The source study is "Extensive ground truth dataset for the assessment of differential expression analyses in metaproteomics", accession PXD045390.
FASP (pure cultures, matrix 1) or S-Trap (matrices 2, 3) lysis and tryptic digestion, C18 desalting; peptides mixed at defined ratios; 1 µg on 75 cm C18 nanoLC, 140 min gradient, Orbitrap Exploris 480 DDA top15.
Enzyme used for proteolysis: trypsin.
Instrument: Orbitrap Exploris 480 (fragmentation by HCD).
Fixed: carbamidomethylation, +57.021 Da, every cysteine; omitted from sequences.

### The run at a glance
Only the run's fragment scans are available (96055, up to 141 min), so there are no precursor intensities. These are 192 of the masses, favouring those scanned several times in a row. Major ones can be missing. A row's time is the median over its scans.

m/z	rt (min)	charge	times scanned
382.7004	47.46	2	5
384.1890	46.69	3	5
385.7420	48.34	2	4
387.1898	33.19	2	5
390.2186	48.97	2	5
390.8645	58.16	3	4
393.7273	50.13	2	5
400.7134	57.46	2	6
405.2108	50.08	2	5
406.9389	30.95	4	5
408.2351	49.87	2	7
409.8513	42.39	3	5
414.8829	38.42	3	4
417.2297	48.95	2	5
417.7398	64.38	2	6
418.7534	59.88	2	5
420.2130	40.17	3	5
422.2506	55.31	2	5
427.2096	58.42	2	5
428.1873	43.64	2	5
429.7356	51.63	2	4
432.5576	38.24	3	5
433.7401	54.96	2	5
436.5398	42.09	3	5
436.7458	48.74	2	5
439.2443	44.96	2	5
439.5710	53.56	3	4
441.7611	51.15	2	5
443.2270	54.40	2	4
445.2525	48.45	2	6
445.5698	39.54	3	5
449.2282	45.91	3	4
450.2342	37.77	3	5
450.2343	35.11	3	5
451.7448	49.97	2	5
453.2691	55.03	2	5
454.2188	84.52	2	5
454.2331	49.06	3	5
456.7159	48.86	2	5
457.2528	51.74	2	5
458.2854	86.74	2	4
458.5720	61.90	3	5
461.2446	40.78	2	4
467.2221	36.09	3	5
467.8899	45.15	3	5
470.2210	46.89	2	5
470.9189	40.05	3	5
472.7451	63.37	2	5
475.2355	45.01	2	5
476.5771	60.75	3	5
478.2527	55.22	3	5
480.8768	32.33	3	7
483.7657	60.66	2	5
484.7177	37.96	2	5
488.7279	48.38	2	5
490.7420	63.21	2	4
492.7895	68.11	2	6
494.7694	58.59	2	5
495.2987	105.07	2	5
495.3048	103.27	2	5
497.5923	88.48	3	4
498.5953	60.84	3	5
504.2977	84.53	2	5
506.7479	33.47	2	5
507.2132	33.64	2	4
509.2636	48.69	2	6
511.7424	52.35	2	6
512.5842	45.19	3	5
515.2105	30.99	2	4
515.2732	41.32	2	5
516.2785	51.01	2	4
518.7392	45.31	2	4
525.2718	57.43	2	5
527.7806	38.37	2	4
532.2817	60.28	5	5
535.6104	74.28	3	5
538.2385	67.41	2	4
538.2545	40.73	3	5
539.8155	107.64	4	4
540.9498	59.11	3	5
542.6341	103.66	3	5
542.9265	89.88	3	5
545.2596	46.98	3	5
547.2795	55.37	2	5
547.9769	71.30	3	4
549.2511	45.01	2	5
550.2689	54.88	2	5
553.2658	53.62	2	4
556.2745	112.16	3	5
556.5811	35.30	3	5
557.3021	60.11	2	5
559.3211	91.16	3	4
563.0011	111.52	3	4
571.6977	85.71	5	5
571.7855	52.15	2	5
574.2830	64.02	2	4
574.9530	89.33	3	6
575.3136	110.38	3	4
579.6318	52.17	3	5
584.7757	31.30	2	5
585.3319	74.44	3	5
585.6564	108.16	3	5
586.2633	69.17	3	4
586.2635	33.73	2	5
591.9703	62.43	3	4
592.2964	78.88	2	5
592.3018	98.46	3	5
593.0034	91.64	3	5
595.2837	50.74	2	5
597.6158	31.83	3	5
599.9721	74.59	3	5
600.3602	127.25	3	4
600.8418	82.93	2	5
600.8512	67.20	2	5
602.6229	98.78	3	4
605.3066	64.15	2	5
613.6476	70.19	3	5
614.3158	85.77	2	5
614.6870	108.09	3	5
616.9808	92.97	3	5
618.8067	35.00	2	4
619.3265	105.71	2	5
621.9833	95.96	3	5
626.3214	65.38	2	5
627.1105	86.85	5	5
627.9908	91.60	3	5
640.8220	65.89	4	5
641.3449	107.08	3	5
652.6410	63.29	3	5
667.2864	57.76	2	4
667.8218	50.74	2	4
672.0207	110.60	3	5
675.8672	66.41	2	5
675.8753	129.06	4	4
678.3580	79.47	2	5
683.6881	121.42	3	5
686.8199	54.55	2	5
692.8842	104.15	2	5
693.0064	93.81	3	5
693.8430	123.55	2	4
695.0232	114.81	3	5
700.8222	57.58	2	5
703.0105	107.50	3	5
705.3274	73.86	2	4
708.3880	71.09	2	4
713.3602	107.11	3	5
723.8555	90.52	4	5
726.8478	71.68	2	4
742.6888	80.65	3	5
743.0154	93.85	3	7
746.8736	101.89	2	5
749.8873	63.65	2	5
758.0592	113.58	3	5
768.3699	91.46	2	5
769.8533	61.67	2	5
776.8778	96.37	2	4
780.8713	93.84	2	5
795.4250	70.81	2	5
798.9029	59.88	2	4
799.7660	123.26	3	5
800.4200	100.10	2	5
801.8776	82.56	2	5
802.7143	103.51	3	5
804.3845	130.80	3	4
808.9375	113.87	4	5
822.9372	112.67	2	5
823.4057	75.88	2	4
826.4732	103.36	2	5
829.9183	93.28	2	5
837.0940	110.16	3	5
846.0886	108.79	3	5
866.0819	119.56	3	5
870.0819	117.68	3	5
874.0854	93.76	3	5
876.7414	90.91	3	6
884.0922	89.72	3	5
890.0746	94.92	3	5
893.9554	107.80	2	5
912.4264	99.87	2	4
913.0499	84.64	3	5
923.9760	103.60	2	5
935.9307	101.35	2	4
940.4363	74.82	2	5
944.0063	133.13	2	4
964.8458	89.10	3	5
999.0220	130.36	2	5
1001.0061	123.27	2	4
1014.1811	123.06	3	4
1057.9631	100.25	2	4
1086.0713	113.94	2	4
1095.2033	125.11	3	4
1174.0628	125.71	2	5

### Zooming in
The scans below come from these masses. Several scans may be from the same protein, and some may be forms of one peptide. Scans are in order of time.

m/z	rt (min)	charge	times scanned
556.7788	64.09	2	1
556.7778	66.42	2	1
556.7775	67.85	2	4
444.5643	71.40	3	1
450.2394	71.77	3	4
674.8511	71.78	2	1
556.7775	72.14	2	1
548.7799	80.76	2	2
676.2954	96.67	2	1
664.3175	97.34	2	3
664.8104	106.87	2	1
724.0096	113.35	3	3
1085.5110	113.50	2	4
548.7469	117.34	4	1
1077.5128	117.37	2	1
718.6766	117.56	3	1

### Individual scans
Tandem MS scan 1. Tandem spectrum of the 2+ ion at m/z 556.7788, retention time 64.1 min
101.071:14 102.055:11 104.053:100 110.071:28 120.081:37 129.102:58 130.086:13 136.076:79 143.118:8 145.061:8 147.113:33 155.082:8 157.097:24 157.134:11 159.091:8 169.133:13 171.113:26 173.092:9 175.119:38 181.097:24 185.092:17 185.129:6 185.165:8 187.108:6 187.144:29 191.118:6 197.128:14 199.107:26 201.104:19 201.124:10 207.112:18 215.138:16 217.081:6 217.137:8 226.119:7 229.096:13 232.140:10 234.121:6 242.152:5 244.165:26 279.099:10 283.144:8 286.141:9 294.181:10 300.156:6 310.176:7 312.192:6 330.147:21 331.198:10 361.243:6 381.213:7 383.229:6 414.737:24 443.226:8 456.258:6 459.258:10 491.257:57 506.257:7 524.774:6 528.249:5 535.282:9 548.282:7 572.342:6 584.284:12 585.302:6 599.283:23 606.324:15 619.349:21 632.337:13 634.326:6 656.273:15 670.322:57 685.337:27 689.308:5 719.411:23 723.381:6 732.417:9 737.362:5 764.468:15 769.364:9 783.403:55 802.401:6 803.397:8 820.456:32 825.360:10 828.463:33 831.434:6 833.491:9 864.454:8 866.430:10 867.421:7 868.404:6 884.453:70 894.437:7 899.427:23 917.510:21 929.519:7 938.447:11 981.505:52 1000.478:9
Fragment matches: 104.05 is imm. M; 129.10 is y1-H2O; 130.09 is y1-NH3; 136.08 is imm. Y; 147.11 is y1; 201.10 is a2; 294.18 is internal PTL-H2O; 310.18 is y2; 312.19 is internal PTL; 330.15 is b3; 381.21 is y3; 383.23 is internal PTLA; 459.26 is y9-CH4SO++; 491.26 is y9++; 524.77 is p-CH4SO++; 528.25 is y4; 535.28 is y5-CH4SO; 585.30 is b6; 599.28 is y5; 606.32 is y6-CH4SO; 670.32 is y6; 719.41 is y7-CH4SO; 783.40 is y7; 820.46 is y8-CH4SO; 867.42 is y8-NH3; 884.45 is y8; 917.51 is y9-CH4SO; 981.51 is y9
Possible peptides:
1. MPTLAAM[+15.9949]AYK, 99%
Protein: Citrate synthase (ccsA, Q1MH41, Rhizobium johnstonii)

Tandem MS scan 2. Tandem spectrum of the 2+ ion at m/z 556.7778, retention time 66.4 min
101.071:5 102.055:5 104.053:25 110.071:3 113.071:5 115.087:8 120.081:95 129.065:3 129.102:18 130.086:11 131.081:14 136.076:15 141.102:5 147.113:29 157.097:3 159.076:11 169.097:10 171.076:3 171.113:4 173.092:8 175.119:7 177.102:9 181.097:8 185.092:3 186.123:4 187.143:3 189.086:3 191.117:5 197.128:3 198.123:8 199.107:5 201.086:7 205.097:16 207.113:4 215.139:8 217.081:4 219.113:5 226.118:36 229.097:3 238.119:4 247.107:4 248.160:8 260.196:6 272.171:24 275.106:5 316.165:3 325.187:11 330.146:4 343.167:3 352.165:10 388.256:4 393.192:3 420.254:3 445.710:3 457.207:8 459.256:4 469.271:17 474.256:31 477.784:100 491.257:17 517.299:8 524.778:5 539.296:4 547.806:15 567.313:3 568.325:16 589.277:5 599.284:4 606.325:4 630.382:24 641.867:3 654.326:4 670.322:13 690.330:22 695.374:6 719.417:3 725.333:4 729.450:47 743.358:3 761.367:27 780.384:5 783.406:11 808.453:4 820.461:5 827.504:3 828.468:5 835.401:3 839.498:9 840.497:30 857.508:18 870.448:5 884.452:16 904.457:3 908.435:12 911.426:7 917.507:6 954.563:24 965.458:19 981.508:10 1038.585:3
Same precursor as scan 1, but 2 min later. The peaks in common include scan 1's b3, y1, y5, y6, y7, y8, y9 and y9++.
Fragment matches: 104.05 is imm. M; 129.10 is y1-H2O; 130.09 is y1-NH3; 136.08 is imm. Y; 147.11 is y1; 229.10 is b2; 330.15 is b3; 459.26 is y9-CH4SO++; 491.26 is y9++; 524.78 is p-CH4SO++; 599.28 is y5; 606.33 is y6-CH4SO; 670.32 is y6; 783.41 is y7; 820.46 is y8-CH4SO; 884.45 is y8; 917.51 is y9-CH4SO; 981.51 is y9
Possible peptides:
1. MPTLAAM[+15.9949]AYK, 90%
Protein: Citrate synthase (ccsA, Q1MH41, Rhizobium johnstonii)
Likely co-fragmented peptide: FGFATDPETK, 2+, precursor 556.77. Ions: 205.10 is b2; 248.16 is y2; 352.17 is b3; 474.26 is y4; 589.28 is y5; 690.33 is y6; 761.37 is y7; 908.44 is y8; 965.46 is y9

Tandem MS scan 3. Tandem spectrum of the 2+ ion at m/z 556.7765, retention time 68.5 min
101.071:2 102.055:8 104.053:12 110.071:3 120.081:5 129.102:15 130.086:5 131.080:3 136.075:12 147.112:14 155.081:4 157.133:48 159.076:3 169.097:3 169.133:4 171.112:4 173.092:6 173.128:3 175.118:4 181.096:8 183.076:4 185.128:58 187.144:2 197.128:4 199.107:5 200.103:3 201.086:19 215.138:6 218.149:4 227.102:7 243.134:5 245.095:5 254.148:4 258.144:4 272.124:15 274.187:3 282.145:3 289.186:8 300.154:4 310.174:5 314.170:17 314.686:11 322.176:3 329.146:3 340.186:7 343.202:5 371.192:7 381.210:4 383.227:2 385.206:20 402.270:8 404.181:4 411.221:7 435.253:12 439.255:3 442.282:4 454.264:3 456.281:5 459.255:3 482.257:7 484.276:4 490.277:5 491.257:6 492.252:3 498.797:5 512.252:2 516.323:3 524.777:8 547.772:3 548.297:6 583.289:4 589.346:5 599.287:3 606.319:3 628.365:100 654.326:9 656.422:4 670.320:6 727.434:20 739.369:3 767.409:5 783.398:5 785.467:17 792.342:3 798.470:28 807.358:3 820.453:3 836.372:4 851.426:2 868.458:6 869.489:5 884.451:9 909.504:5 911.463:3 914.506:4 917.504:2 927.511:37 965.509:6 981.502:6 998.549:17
The same precursor as scan 1, but 4 min later. A modification may sit on another residue here, which would move the fragments between the two sites. Recurring here: scan 1's y1, y2 and y3.
Fragment matches: 104.05 is imm. M; 129.10 is y1-H2O; 130.09 is y1-NH3; 136.08 is imm. Y; 147.11 is y1; 181.10 is b2-CH4SO; 245.10 is b2; 282.15 is b3-CH4SO; 310.17 is y2; 381.21 is y3; 512.25 is y4; 524.78 is p-CH4SO++; 547.77 is p-H2O++; 583.29 is y5; 654.33 is y6; 767.41 is y7; 851.43 is y8-NH3; 868.46 is y8; 965.51 is y9
Possible peptides:
1. M[+15.9949]PTLAAMAYK, 90%
Protein: Citrate synthase (ccsA, Q1MH41, Rhizobium johnstonii)
Likely co-fragmented peptide: LAEAVPEIAAK, 2+, precursor 556.32. Ions: 185.13 is b2; 218.15 is y2; 289.19 is y3; 314.17 is b3; 385.21 is b4; 402.27 is y4; 484.28 is b5; 628.37 is y6; 727.43 is y7; 798.47 is y8; 927.51 is y9; 998.55 is y10

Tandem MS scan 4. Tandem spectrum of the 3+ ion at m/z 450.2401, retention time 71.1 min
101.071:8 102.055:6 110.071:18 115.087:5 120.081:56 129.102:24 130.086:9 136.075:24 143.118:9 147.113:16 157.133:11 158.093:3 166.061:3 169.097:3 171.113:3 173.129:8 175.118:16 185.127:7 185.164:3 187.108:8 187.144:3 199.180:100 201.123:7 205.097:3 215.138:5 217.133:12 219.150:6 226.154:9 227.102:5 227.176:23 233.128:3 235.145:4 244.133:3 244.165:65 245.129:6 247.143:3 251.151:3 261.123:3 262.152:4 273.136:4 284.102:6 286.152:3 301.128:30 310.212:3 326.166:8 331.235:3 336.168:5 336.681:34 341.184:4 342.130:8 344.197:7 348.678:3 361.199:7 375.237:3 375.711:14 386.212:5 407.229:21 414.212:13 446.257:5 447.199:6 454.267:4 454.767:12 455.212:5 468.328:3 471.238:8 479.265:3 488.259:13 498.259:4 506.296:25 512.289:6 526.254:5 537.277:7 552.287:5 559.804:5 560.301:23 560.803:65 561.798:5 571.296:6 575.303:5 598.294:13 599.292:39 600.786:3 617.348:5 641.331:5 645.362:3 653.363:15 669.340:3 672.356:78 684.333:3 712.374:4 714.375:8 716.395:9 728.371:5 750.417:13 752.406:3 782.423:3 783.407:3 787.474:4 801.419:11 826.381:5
Fragment matches: 101.07 is imm. Q; 110.07 is imm. H; 120.08 is imm. F; 129.10 is y1-H2O; 130.09 is y1-NH3; 136.08 is imm. Y; 147.11 is y1; 226.15 is y2-H2O; 244.17 is y2; 273.14 is a2; 301.13 is b2; 344.20 is internal PFV; 348.68 is b6++; 375.71 is y6++; 407.23 is y3; 414.21 is b3; 471.24 is b4; 506.30 is y4; 571.30 is a5; 599.29 is b5; 653.36 is y5; 750.42 is y6; 826.38 is b7-NH3
Possible peptides:
1. YHIGQPFVYPK, 99%
Protein: Citrate synthase (ccsA, Q1MH41, Rhizobium johnstonii)

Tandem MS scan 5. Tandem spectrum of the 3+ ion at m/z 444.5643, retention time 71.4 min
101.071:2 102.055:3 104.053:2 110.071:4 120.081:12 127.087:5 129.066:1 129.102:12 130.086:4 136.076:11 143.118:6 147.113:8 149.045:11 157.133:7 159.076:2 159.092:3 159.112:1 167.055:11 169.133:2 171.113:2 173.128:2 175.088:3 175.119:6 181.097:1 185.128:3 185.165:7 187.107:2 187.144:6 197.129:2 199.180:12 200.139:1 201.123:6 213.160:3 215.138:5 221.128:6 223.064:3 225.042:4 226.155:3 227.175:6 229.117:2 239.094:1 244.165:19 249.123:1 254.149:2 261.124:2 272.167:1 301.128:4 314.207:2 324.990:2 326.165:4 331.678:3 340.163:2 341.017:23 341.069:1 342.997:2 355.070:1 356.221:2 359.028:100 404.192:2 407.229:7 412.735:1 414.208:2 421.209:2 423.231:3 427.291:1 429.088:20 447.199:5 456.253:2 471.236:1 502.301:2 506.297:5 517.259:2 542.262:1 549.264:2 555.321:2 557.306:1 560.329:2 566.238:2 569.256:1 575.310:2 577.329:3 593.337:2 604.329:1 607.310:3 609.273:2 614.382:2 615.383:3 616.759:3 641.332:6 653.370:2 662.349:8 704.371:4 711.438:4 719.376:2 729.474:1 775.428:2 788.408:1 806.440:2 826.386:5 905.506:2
Against scan 4, this peptide measures about 17.03 Da lighter. Shared peaks include scan 4's b2, b3, b4, y1, y2, y3, y4 and y5. Shifted by that mass, divided by the ion's charge: scan 4's b6++ to 340.16.
Fragment matches: 110.07 is imm. H; 120.08 is imm. F; 129.10 is y1-H2O; 130.09 is y1-NH3; 136.08 is imm. Y; 147.11 is y1; 226.16 is y2-H2O; 244.17 is y2; 301.13 is b2; 340.16 is b6++; 407.23 is y3; 414.21 is b3; 471.24 is b4; 506.30 is y4; 653.37 is y5; 826.39 is b7
Possible peptides:
1. YHIGQ[-17.0265]PFVYPK, 75%
2. anything else, 25%
Protein: Citrate synthase (ccsA, Q1MH41, Rhizobium johnstonii), if the peptide is right

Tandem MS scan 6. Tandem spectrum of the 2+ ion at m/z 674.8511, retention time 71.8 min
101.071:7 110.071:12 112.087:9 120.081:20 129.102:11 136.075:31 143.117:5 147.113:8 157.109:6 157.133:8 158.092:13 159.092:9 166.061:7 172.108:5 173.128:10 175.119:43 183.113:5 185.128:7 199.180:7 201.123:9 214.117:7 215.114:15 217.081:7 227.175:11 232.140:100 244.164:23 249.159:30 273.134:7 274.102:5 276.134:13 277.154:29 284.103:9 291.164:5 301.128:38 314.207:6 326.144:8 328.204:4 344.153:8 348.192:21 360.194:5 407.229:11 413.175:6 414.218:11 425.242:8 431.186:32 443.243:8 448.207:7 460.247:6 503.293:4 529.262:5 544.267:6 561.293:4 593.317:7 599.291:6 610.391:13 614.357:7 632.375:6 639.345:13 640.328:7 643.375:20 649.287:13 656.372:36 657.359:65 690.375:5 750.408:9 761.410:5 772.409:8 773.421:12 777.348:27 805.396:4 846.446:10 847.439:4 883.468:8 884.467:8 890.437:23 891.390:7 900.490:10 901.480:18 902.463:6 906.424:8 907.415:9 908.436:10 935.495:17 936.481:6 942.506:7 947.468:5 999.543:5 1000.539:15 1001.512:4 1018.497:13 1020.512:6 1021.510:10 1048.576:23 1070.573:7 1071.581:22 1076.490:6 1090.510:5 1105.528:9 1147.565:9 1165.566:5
Same neutral mass as scan 4, in a different charge state. Recurring here: that scan's b2, b3, b5, y1, y2, y3 and y6.
Fragment matches: 101.07 is imm. Q; 110.07 is imm. H; 120.08 is imm. F; 129.10 is y1-H2O; 136.08 is imm. Y; 147.11 is y1; 244.16 is y2; 273.13 is a2; 301.13 is b2; 407.23 is y3; 414.22 is b3; 544.27 is b9-H2O++; 593.32 is y10++; 599.29 is b5; 750.41 is y6; 935.50 is y8; 1048.58 is y9; 1105.53 is b9
Possible peptides:
1. YHIGQPFVYPK, 90%
Protein: Citrate synthase (ccsA, Q1MH41, Rhizobium johnstonii)

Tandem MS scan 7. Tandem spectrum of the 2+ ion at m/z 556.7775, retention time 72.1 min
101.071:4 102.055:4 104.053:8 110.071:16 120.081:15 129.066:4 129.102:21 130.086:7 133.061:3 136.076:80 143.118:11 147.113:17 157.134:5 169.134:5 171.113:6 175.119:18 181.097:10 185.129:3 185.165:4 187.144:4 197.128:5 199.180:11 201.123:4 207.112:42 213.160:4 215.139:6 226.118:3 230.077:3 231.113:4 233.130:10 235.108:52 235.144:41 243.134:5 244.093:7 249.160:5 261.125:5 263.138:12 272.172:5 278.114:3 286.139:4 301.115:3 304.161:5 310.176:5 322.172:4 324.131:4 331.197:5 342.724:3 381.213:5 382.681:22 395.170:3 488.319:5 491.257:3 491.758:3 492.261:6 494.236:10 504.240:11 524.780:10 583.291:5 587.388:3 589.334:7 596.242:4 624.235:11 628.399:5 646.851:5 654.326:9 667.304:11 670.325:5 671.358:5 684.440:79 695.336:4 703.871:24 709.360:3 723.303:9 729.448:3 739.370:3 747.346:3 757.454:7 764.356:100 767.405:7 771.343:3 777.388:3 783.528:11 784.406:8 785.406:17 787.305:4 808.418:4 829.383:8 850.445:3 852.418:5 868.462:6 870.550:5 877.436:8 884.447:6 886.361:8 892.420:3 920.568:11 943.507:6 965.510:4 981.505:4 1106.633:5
Same precursor as scan 3, but 4 min later. The peaks in common include scan 3's y1, y2, y3, y5, y6, y7, y8 and y9.
Fragment matches: 104.05 is imm. M; 129.10 is y1-H2O; 130.09 is y1-NH3; 136.08 is imm. Y; 147.11 is y1; 181.10 is b2-CH4SO; 310.18 is y2; 381.21 is y3; 524.78 is p-CH4SO++; 583.29 is y5; 654.33 is y6; 767.41 is y7; 850.45 is y8-H2O; 868.46 is y8; 965.51 is y9
Possible peptides:
1. M[+15.9949]PTLAAMAYK, 99%
Protein: Citrate synthase (ccsA, Q1MH41, Rhizobium johnstonii)
Likely co-fragmented peptide: SFIPYAEER, 2+, precursor 556.27. Ions: 175.12 is y1; 235.11 is b2; 304.16 is y2; 504.24 is y4; 667.30 is y5; 764.36 is y6; 877.44 is y7

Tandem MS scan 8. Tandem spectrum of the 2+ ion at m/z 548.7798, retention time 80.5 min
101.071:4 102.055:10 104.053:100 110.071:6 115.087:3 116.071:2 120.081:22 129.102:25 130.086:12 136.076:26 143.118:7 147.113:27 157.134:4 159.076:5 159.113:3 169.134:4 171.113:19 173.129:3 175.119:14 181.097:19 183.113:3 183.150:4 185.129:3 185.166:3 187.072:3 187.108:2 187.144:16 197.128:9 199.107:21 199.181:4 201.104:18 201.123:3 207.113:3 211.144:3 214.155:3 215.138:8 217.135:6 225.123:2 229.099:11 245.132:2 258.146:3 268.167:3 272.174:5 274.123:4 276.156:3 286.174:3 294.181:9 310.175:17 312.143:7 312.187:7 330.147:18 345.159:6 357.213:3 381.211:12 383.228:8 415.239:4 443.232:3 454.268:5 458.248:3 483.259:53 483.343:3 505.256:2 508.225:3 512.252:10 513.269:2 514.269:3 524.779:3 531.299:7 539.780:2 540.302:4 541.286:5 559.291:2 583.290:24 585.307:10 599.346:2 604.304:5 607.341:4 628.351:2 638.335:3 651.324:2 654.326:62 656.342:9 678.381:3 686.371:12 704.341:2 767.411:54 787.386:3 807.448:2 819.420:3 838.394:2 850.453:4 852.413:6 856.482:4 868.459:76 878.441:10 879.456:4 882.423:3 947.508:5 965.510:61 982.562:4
Relative to scan 3, this peptide measures about 15.99 Da lighter. Shared peaks include scan 3's y2, y3, y4, y5, y6, y7, y8 and y9. Moved by the same mass: that scan's b2 to 229.10.
Fragment matches: 104.05 is imm. M; 129.10 is y1-H2O; 130.09 is y1-NH3; 136.08 is imm. Y; 147.11 is y1; 157.13 is internal LA-CO; 171.11 is internal PT-CO; 181.10 is internal PT-H2O; 185.13 is internal LA; 187.14 is internal TL-CO; 197.13 is internal TL-H2O; 199.11 is internal PT; 201.10 is a2; 215.14 is internal TL; 229.10 is b2; 268.17 is internal TLA-H2O; 274.12 is internal AAM; 286.17 is internal TLA; 310.18 is y2; 330.15 is b3; 345.16 is internal AAMA; 357.21 is internal TLAA; 381.21 is y3; 383.23 is internal PTLA; 415.24 is a4; 443.23 is b4; 454.27 is internal PTLAA; 483.26 is y9++; 512.25 is y4; 514.27 is b5; 583.29 is y5; 585.31 is b6; 654.33 is y6; 767.41 is y7; 787.39 is b8; 850.45 is y8-H2O; 868.46 is y8; 947.51 is y9-H2O; 965.51 is y9
Possible peptides:
1. MPTLAAMAYK, 99%
Protein: Citrate synthase (ccsA, Q1MH41, Rhizobium johnstonii)

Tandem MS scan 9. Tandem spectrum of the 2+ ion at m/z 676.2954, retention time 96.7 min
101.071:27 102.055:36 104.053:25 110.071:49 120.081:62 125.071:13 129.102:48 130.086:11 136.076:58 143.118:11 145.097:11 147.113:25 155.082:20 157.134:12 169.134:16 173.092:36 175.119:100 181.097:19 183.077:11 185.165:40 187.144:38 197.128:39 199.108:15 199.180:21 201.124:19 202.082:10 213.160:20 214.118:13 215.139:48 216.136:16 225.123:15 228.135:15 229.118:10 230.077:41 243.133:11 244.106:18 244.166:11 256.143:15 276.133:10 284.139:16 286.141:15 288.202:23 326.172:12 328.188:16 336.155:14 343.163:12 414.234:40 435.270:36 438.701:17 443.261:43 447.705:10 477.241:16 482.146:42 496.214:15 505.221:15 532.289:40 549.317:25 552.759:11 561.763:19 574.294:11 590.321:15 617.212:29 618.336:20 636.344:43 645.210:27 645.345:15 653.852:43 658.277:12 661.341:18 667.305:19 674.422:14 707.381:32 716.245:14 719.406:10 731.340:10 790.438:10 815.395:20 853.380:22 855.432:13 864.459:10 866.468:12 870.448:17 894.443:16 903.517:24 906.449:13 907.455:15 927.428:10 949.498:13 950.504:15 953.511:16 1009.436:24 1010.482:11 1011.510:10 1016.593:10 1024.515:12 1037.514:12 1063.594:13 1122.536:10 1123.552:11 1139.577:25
Fragment matches: 120.08 is imm. F; 136.08 is imm. Y; 175.12 is y1; 202.08 is a2; 230.08 is b2; 288.20 is y2; 343.16 is b3; 435.27 is y3; 482.15 is b4; 496.21 is y8-H2O++; 505.22 is y8++; 532.29 is y4-NH3; 549.32 is y4; 552.76 is y9-H2O++; 561.76 is y9++; 617.21 is a5; 618.34 is y5-H2O; 636.34 is y5; 645.21 is b5; 707.38 is y6; 716.25 is b6; 870.45 is y7; 1009.44 is y8; 1122.54 is y9
Possible peptides:
1. NDLDYASNFLR, carrying an aluminium ion in place of three protons (+23.958 Da) at an undetermined site, 90%
Protein: Citrate synthase (ccsA, Q1MH41, Rhizobium johnstonii)

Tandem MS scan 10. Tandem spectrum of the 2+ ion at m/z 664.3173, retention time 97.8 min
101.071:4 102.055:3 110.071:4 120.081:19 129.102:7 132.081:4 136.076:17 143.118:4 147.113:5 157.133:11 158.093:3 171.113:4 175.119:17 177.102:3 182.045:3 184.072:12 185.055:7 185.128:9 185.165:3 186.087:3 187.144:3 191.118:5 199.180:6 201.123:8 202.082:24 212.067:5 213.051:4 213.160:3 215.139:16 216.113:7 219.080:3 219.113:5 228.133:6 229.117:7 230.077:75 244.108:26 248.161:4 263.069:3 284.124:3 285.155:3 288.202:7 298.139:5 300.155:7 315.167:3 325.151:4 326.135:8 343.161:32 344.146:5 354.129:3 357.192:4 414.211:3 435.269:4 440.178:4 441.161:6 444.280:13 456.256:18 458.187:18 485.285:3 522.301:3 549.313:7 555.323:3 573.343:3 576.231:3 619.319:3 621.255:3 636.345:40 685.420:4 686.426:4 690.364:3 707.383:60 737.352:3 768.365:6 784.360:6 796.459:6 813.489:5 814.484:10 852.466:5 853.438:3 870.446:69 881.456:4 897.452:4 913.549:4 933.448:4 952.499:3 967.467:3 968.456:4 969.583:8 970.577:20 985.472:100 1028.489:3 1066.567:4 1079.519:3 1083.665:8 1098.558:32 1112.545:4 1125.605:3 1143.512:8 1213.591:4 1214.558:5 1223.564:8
Against scan 9, this peptide measures about 23.96 Da lighter. Recurring here: scan 9's b3, y1, y2, y3, y4, y5, y6 and y7. Shifted by that mass: that scan's b4 to 458.19, b5 to 621.26, y8 to 985.47, y9 to 1098.56.
Fragment matches: 120.08 is imm. F; 136.08 is imm. Y; 158.09 is y1-NH3; 175.12 is y1; 201.12 is internal DL-CO; 202.08 is a2; 212.07 is b2-H2O; 213.05 is b2-NH3; 229.12 is internal DL; 230.08 is b2; 288.20 is y2; 315.17 is a3; 325.15 is b3-H2O; 326.14 is b3-NH3; 343.16 is b3; 344.15 is internal DLD; 435.27 is y3; 440.18 is b4-H2O; 441.16 is b4-NH3; 458.19 is b4; 549.31 is y4; 619.32 is y5-NH3; 621.26 is b5; 636.35 is y5; 707.38 is y6; 870.45 is y7; 967.47 is y8-H2O; 985.47 is y8; 1098.56 is y9; 1213.59 is y10
Possible peptides:
1. NDLDYASNFLR, 99%
Protein: Citrate synthase (ccsA, Q1MH41, Rhizobium johnstonii)
Likely co-fragmented peptide: GWLGVQIQPVTK, 2+, precursor 663.38. Ions: 147.11 is y1; 244.11 is b2; 248.16 is y2; 357.19 is b3; 414.21 is b4; 444.28 is y4; 685.42 is y6

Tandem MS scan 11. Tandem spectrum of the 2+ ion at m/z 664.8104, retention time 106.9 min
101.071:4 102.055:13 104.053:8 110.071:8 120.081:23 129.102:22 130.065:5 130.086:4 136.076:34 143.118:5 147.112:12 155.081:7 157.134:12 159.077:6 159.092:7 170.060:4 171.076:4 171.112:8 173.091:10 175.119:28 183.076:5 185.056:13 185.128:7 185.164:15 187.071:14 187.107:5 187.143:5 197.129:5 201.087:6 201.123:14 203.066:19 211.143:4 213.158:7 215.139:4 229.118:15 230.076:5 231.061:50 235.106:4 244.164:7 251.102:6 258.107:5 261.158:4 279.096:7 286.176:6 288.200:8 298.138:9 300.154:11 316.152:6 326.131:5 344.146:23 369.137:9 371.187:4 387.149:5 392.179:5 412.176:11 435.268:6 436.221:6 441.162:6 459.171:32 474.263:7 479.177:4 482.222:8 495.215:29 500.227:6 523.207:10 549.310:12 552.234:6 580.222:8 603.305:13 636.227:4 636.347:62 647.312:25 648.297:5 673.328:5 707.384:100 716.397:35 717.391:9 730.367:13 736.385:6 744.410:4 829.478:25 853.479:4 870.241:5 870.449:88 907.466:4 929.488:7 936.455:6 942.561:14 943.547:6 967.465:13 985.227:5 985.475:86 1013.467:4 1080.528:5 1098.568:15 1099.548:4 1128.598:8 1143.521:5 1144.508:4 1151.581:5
Compared with scan 10, this peptide measures about 0.99 Da heavier. Shared peaks include scan 10's y2, y3, y4, y5, y6, y7, y8 and y9. Shifted by that mass: scan 10's b2 to 231.06, b3 to 344.15, b4 to 459.17.
Fragment matches: 120.08 is imm. F; 136.08 is imm. Y; 159.08 is internal AS; 175.12 is y1; 201.12 is internal DL-CO; 203.07 is a2; 229.12 is internal DL; 231.06 is b2; 235.11 is internal YA; 251.10 is internal DY-CO; 261.16 is internal FL; 279.10 is internal DY; 288.20 is y2; 316.15 is a3; 326.13 is b3-H2O; 344.15 is b3; 392.18 is internal LDY; 435.27 is y3; 441.16 is b4-H2O; 459.17 is b4; 549.31 is y4; 636.35 is y5; 707.38 is y6; 870.45 is y7; 967.47 is y8-H2O; 985.48 is y8; 1098.57 is y9
Possible peptides:
1. N[+0.9840]DLDYASNFLR, 98%
Protein: Citrate synthase (ccsA, Q1MH41, Rhizobium johnstonii)

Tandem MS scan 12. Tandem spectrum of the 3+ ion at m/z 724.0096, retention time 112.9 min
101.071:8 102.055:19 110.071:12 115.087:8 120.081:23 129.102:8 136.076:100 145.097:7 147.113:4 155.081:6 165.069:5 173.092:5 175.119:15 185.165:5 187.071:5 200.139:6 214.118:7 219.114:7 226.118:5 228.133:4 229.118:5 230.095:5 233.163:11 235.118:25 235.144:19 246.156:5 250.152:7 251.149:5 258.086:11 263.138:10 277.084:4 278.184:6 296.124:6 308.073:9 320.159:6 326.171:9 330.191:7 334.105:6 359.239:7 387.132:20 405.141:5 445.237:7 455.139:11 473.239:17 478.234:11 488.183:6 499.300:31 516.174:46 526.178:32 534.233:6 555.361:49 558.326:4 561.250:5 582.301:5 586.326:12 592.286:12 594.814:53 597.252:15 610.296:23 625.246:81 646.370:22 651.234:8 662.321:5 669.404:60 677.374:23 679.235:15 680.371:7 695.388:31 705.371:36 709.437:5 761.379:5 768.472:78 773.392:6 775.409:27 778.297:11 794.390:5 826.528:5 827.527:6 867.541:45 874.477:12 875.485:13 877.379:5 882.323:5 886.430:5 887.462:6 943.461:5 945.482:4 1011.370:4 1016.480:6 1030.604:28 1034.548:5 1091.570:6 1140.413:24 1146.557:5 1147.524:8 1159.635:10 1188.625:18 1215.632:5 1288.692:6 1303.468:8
Fragment matches: 102.06 is imm. E; 120.08 is imm. F; 136.08 is imm. Y; 175.12 is y1; 214.12 is internal VN; 219.11 is internal FA; 246.16 is y2; 278.18 is y5++; 308.07 is b2; 359.24 is y3; 387.13 is internal PCE; 455.14 is b3; 516.17 is internal PCEE; 526.18 is b4; 555.36 is y5; 561.25 is b5-CH4SO; 597.25 is a5; 625.25 is b5; 669.40 is y6; 679.24 is internal PCEEY; 768.47 is y7; 773.39 is y13++; 867.54 is y8; 882.32 is b7; 1011.37 is b8; 1030.60 is y9; 1140.41 is b9; 1159.64 is y10; 1288.69 is y11; 1303.47 is b10
Possible peptides:
1. M[+15.9949]CFAVPCEEYVVNPVLAR, 99%
Protein: Citrate synthase (ccsA, Q1MH41, Rhizobium johnstonii)
Likely co-fragmented peptide: VYGLDNVQAGEM[+15.9949]VEFPGGIR, 3+, precursor 723.02. Ions: 263.14 is b2; 320.16 is b3; 499.30 is y5; 646.37 is y6; 761.38 is b7; 775.41 is y7; 874.48 is y8

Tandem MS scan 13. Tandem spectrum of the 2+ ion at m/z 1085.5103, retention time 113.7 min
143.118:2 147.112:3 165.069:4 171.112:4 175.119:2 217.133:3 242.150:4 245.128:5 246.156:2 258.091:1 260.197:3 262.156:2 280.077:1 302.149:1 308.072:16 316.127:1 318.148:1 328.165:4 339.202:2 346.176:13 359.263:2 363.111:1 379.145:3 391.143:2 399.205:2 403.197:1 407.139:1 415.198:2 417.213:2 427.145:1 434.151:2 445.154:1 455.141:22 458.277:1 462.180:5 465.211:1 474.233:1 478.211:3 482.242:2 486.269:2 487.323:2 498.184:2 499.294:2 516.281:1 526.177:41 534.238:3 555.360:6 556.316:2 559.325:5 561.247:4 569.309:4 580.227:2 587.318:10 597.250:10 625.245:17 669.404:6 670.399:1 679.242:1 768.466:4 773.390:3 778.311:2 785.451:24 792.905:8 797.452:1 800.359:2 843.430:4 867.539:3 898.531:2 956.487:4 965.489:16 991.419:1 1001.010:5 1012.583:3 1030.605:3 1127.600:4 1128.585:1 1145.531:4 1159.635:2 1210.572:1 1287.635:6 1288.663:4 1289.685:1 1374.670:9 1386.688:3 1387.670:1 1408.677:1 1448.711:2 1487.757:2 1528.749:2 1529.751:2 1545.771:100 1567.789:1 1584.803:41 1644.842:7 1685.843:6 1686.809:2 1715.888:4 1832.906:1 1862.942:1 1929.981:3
Same neutral mass as scan 12, at another charge. The peaks in common include that scan's y2, y5, y6, y7, y8, y9, y10 and y13++.
Fragment matches: 175.12 is y1; 246.16 is y2; 258.09 is internal PC; 280.08 is a2; 308.07 is b2; 379.15 is internal CFA; 391.14 is b3-CH4SO; 427.15 is a3; 455.14 is b3; 462.18 is b4-CH4SO; 478.21 is internal CFAV; 498.18 is a4; 526.18 is b4; 555.36 is y5; 561.25 is b5-CH4SO; 597.25 is a5; 625.25 is b5; 669.40 is y6; 679.24 is internal PCEEY; 768.47 is y7; 773.39 is y13++; 778.31 is internal PCEEYV; 867.54 is y8; 1030.61 is y9; 1159.64 is y10; 1448.71 is y12; 1528.75 is y13-NH3; 1529.75 is y13-NH3 13C; 1545.77 is y13; 1644.84 is y14; 1715.89 is y15; 1862.94 is y16
Possible peptides:
1. M[+15.9949]CFAVPCEEYVVNPVLAR, 99%
Protein: Citrate synthase (ccsA, Q1MH41, Rhizobium johnstonii)
Likely co-fragmented peptide: GIAPFTPLSCDNLPSNGAVLK, 2+, precursor 1086.06. Ions: 147.11 is y1; 171.11 is b2; 242.15 is b3; 260.20 is y2; 339.20 is b4; 359.26 is y3; 486.27 is b5; 487.32 is y5; 587.32 is b6; 785.45 is y8; 797.45 is b8; 898.53 is y9; 1012.58 is y10; 1127.60 is y11; 1287.64 is y12; 1374.67 is y13; 1487.76 is y14; 1584.80 is y15; 1685.84 is y16; 1832.91 is y17; 1929.98 is y18

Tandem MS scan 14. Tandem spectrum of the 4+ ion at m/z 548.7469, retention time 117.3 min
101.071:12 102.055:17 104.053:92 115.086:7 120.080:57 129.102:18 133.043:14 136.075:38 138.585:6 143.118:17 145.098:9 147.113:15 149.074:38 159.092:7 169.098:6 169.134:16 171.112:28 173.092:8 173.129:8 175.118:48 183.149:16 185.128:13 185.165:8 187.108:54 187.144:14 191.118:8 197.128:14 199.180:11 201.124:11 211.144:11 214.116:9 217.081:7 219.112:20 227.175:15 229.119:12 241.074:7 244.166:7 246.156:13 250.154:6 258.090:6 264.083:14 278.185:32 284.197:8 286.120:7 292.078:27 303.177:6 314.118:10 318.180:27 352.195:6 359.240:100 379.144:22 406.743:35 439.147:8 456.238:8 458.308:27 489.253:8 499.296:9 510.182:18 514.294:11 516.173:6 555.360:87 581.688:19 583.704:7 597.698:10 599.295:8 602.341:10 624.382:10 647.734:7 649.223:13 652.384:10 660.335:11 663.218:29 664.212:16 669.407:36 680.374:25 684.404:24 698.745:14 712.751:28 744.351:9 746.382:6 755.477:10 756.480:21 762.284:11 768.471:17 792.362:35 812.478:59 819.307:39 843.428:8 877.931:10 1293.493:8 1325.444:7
Against scan 12, this peptide measures about 21.95 Da heavier. Recurring here: that scan's y1, y2, y3, y5, y5++, y6 and y7.
Fragment matches: 102.06 is imm. E; 104.05 is imm. M; 120.08 is imm. F; 133.04 is imm. C(cam); 136.08 is imm. Y; 175.12 is y1; 246.16 is y2; 264.08 is a2; 278.19 is y5++; 284.20 is internal VLA; 292.08 is b2; 318.18 is internal FAV; 359.24 is y3; 379.14 is internal CFA; 439.15 is b3; 458.31 is y4; 510.18 is b4; 555.36 is y5; 599.30 is y10++; 669.41 is y6; 768.47 is y7; 792.36 is y13++
Possible peptides:
1. MCFAVPCEEYVVNPVLAR plus a calcium ion in place of two protons (+37.947 Da), site not determined, 90%
Protein: Citrate synthase (ccsA, Q1MH41, Rhizobium johnstonii)

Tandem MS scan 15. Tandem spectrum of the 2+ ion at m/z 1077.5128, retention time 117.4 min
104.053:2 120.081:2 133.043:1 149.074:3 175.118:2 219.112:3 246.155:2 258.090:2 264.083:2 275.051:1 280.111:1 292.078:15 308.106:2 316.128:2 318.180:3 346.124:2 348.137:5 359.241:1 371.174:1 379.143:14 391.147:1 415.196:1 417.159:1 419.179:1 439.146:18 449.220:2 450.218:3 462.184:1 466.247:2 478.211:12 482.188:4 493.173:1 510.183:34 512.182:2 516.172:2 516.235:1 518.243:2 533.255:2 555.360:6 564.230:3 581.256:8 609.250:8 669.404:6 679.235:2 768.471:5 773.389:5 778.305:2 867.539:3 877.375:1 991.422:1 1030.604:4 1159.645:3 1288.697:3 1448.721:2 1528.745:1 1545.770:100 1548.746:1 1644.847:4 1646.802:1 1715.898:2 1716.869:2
Against scan 13, this peptide measures about 15.99 Da lighter. The peaks in common include that scan's y7, y8, y9, y10, y12, y13, y13++ and y14. Moved by the same mass: scan 13's b2 to 292.08, b3 to 439.15, b4 to 510.18, b5 to 609.25.
Fragment matches: 104.05 is imm. M; 120.08 is imm. F; 133.04 is imm. C(cam); 175.12 is y1; 219.11 is internal FA; 246.16 is y2; 258.09 is internal PC; 264.08 is a2; 280.11 is internal CF-CO; 292.08 is b2; 308.11 is internal CF; 318.18 is internal FAV; 359.24 is y3; 379.14 is internal CFA; 439.15 is b3; 478.21 is internal CFAV; 482.19 is a4; 510.18 is b4; 516.17 is internal PCEE; 555.36 is y5; 581.26 is a5; 609.25 is b5; 669.40 is y6; 679.24 is internal PCEEY; 768.47 is y7; 773.39 is y13++; 778.31 is internal PCEEYV; 867.54 is y8; 1030.60 is y9; 1159.65 is y10; 1288.70 is y11; 1448.72 is y12; 1528.75 is y13-NH3; 1545.77 is y13; 1644.85 is y14
Possible peptides:
1. MCFAVPCEEYVVNPVLAR, 99%
Protein: Citrate synthase (ccsA, Q1MH41, Rhizobium johnstonii)

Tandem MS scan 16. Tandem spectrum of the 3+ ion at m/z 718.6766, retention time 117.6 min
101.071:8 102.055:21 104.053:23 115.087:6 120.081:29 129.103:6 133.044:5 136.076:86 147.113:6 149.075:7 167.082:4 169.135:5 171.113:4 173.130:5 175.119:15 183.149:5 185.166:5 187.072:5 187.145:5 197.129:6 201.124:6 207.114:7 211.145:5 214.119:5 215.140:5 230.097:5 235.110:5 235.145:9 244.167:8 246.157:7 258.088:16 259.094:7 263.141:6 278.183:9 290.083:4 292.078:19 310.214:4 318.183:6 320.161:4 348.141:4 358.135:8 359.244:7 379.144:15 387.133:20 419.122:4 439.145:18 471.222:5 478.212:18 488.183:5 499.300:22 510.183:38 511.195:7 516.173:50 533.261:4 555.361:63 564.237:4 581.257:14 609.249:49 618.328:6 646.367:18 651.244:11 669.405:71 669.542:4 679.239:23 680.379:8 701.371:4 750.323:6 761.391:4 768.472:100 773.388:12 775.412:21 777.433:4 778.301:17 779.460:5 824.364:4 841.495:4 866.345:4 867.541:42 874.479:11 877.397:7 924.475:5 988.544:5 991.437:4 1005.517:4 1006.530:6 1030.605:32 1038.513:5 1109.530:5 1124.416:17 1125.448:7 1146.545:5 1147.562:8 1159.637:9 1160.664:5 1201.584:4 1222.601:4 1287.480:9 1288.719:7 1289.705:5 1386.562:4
Same neutral mass as scan 15, at another charge and at about the same time. Shared peaks include scan 15's y3, y5, y6, y7, y8, y9, y10 and y13++.
Fragment matches: 102.06 is imm. E; 104.05 is imm. M; 120.08 is imm. F; 133.04 is imm. C(cam); 136.08 is imm. Y; 169.14 is internal VP-CO; 171.11 is internal AV; 175.12 is y1; 197.13 is internal VP; 214.12 is internal VN; 246.16 is y2; 259.09 is internal EE; 278.18 is y5++; 290.08 is internal CE; 292.08 is b2; 310.21 is internal PVL; 318.18 is internal FAV; 359.24 is y3; 379.14 is internal CFA; 387.13 is internal PCE; 419.12 is internal CEE; 439.15 is b3; 478.21 is internal CFAV; 510.18 is b4; 516.17 is internal PCEE; 555.36 is y5; 581.26 is a5; 609.25 is b5; 669.41 is y6; 679.24 is internal PCEEY; 768.47 is y7; 773.39 is y13++; 866.35 is b7; 867.54 is y8; 1030.61 is y9; 1124.42 is b9; 1159.64 is y10; 1287.48 is b10; 1386.56 is b11
Possible peptides:
1. MCFAVPCEEYVVNPVLAR, 99%
Protein: Citrate synthase (ccsA, Q1MH41, Rhizobium johnstonii)
Likely co-fragmented peptide: VYGLDNVQAGEMVEFPGGIR, 3+, precursor 717.69. Ions: 263.14 is b2; 320.16 is b3; 499.30 is y5; 646.37 is y6; 775.41 is y7; 874.48 is y8; 1005.52 is y9; 1146.55 is b11

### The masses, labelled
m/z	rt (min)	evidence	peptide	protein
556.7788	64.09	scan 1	MPTLAAM[+15.9949]AYK	ccsA
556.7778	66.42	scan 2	MPTLAAM[+15.9949]AYK	ccsA
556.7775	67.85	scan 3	M[+15.9949]PTLAAMAYK	ccsA
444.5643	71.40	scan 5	YHIGQ[-17.0265]PFVYPK (uncertain)	ccsA, if the peptide is right
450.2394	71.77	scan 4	YHIGQPFVYPK	ccsA
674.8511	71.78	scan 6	YHIGQPFVYPK	ccsA
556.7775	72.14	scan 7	M[+15.9949]PTLAAMAYK	ccsA
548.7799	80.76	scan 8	MPTLAAMAYK	ccsA
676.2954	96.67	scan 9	NDLDYASNFLR, carrying an aluminium ion in place of three protons (+23.958 Da) at an undetermined site	ccsA
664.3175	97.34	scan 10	NDLDYASNFLR	ccsA
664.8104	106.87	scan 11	N[+0.9840]DLDYASNFLR	ccsA
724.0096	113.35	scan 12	M[+15.9949]CFAVPCEEYVVNPVLAR	ccsA
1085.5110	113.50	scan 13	M[+15.9949]CFAVPCEEYVVNPVLAR	ccsA
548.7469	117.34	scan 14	MCFAVPCEEYVVNPVLAR and a calcium ion in place of two protons (+37.947 Da), position not fixed by the fragments	ccsA
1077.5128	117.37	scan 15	MCFAVPCEEYVVNPVLAR	ccsA
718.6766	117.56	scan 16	MCFAVPCEEYVVNPVLAR	ccsA

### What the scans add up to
- Scans 1, 2, 3, 4, 6, 7, 8, 9, 10, 11, 12, 13, 14, 15 and 16: 4 peptides of Citrate synthase (ccsA, Q1MH41, Rhizobium johnstonii). These scans cover residues 169-218 of its 429 residues. Scan 5 may belong here too.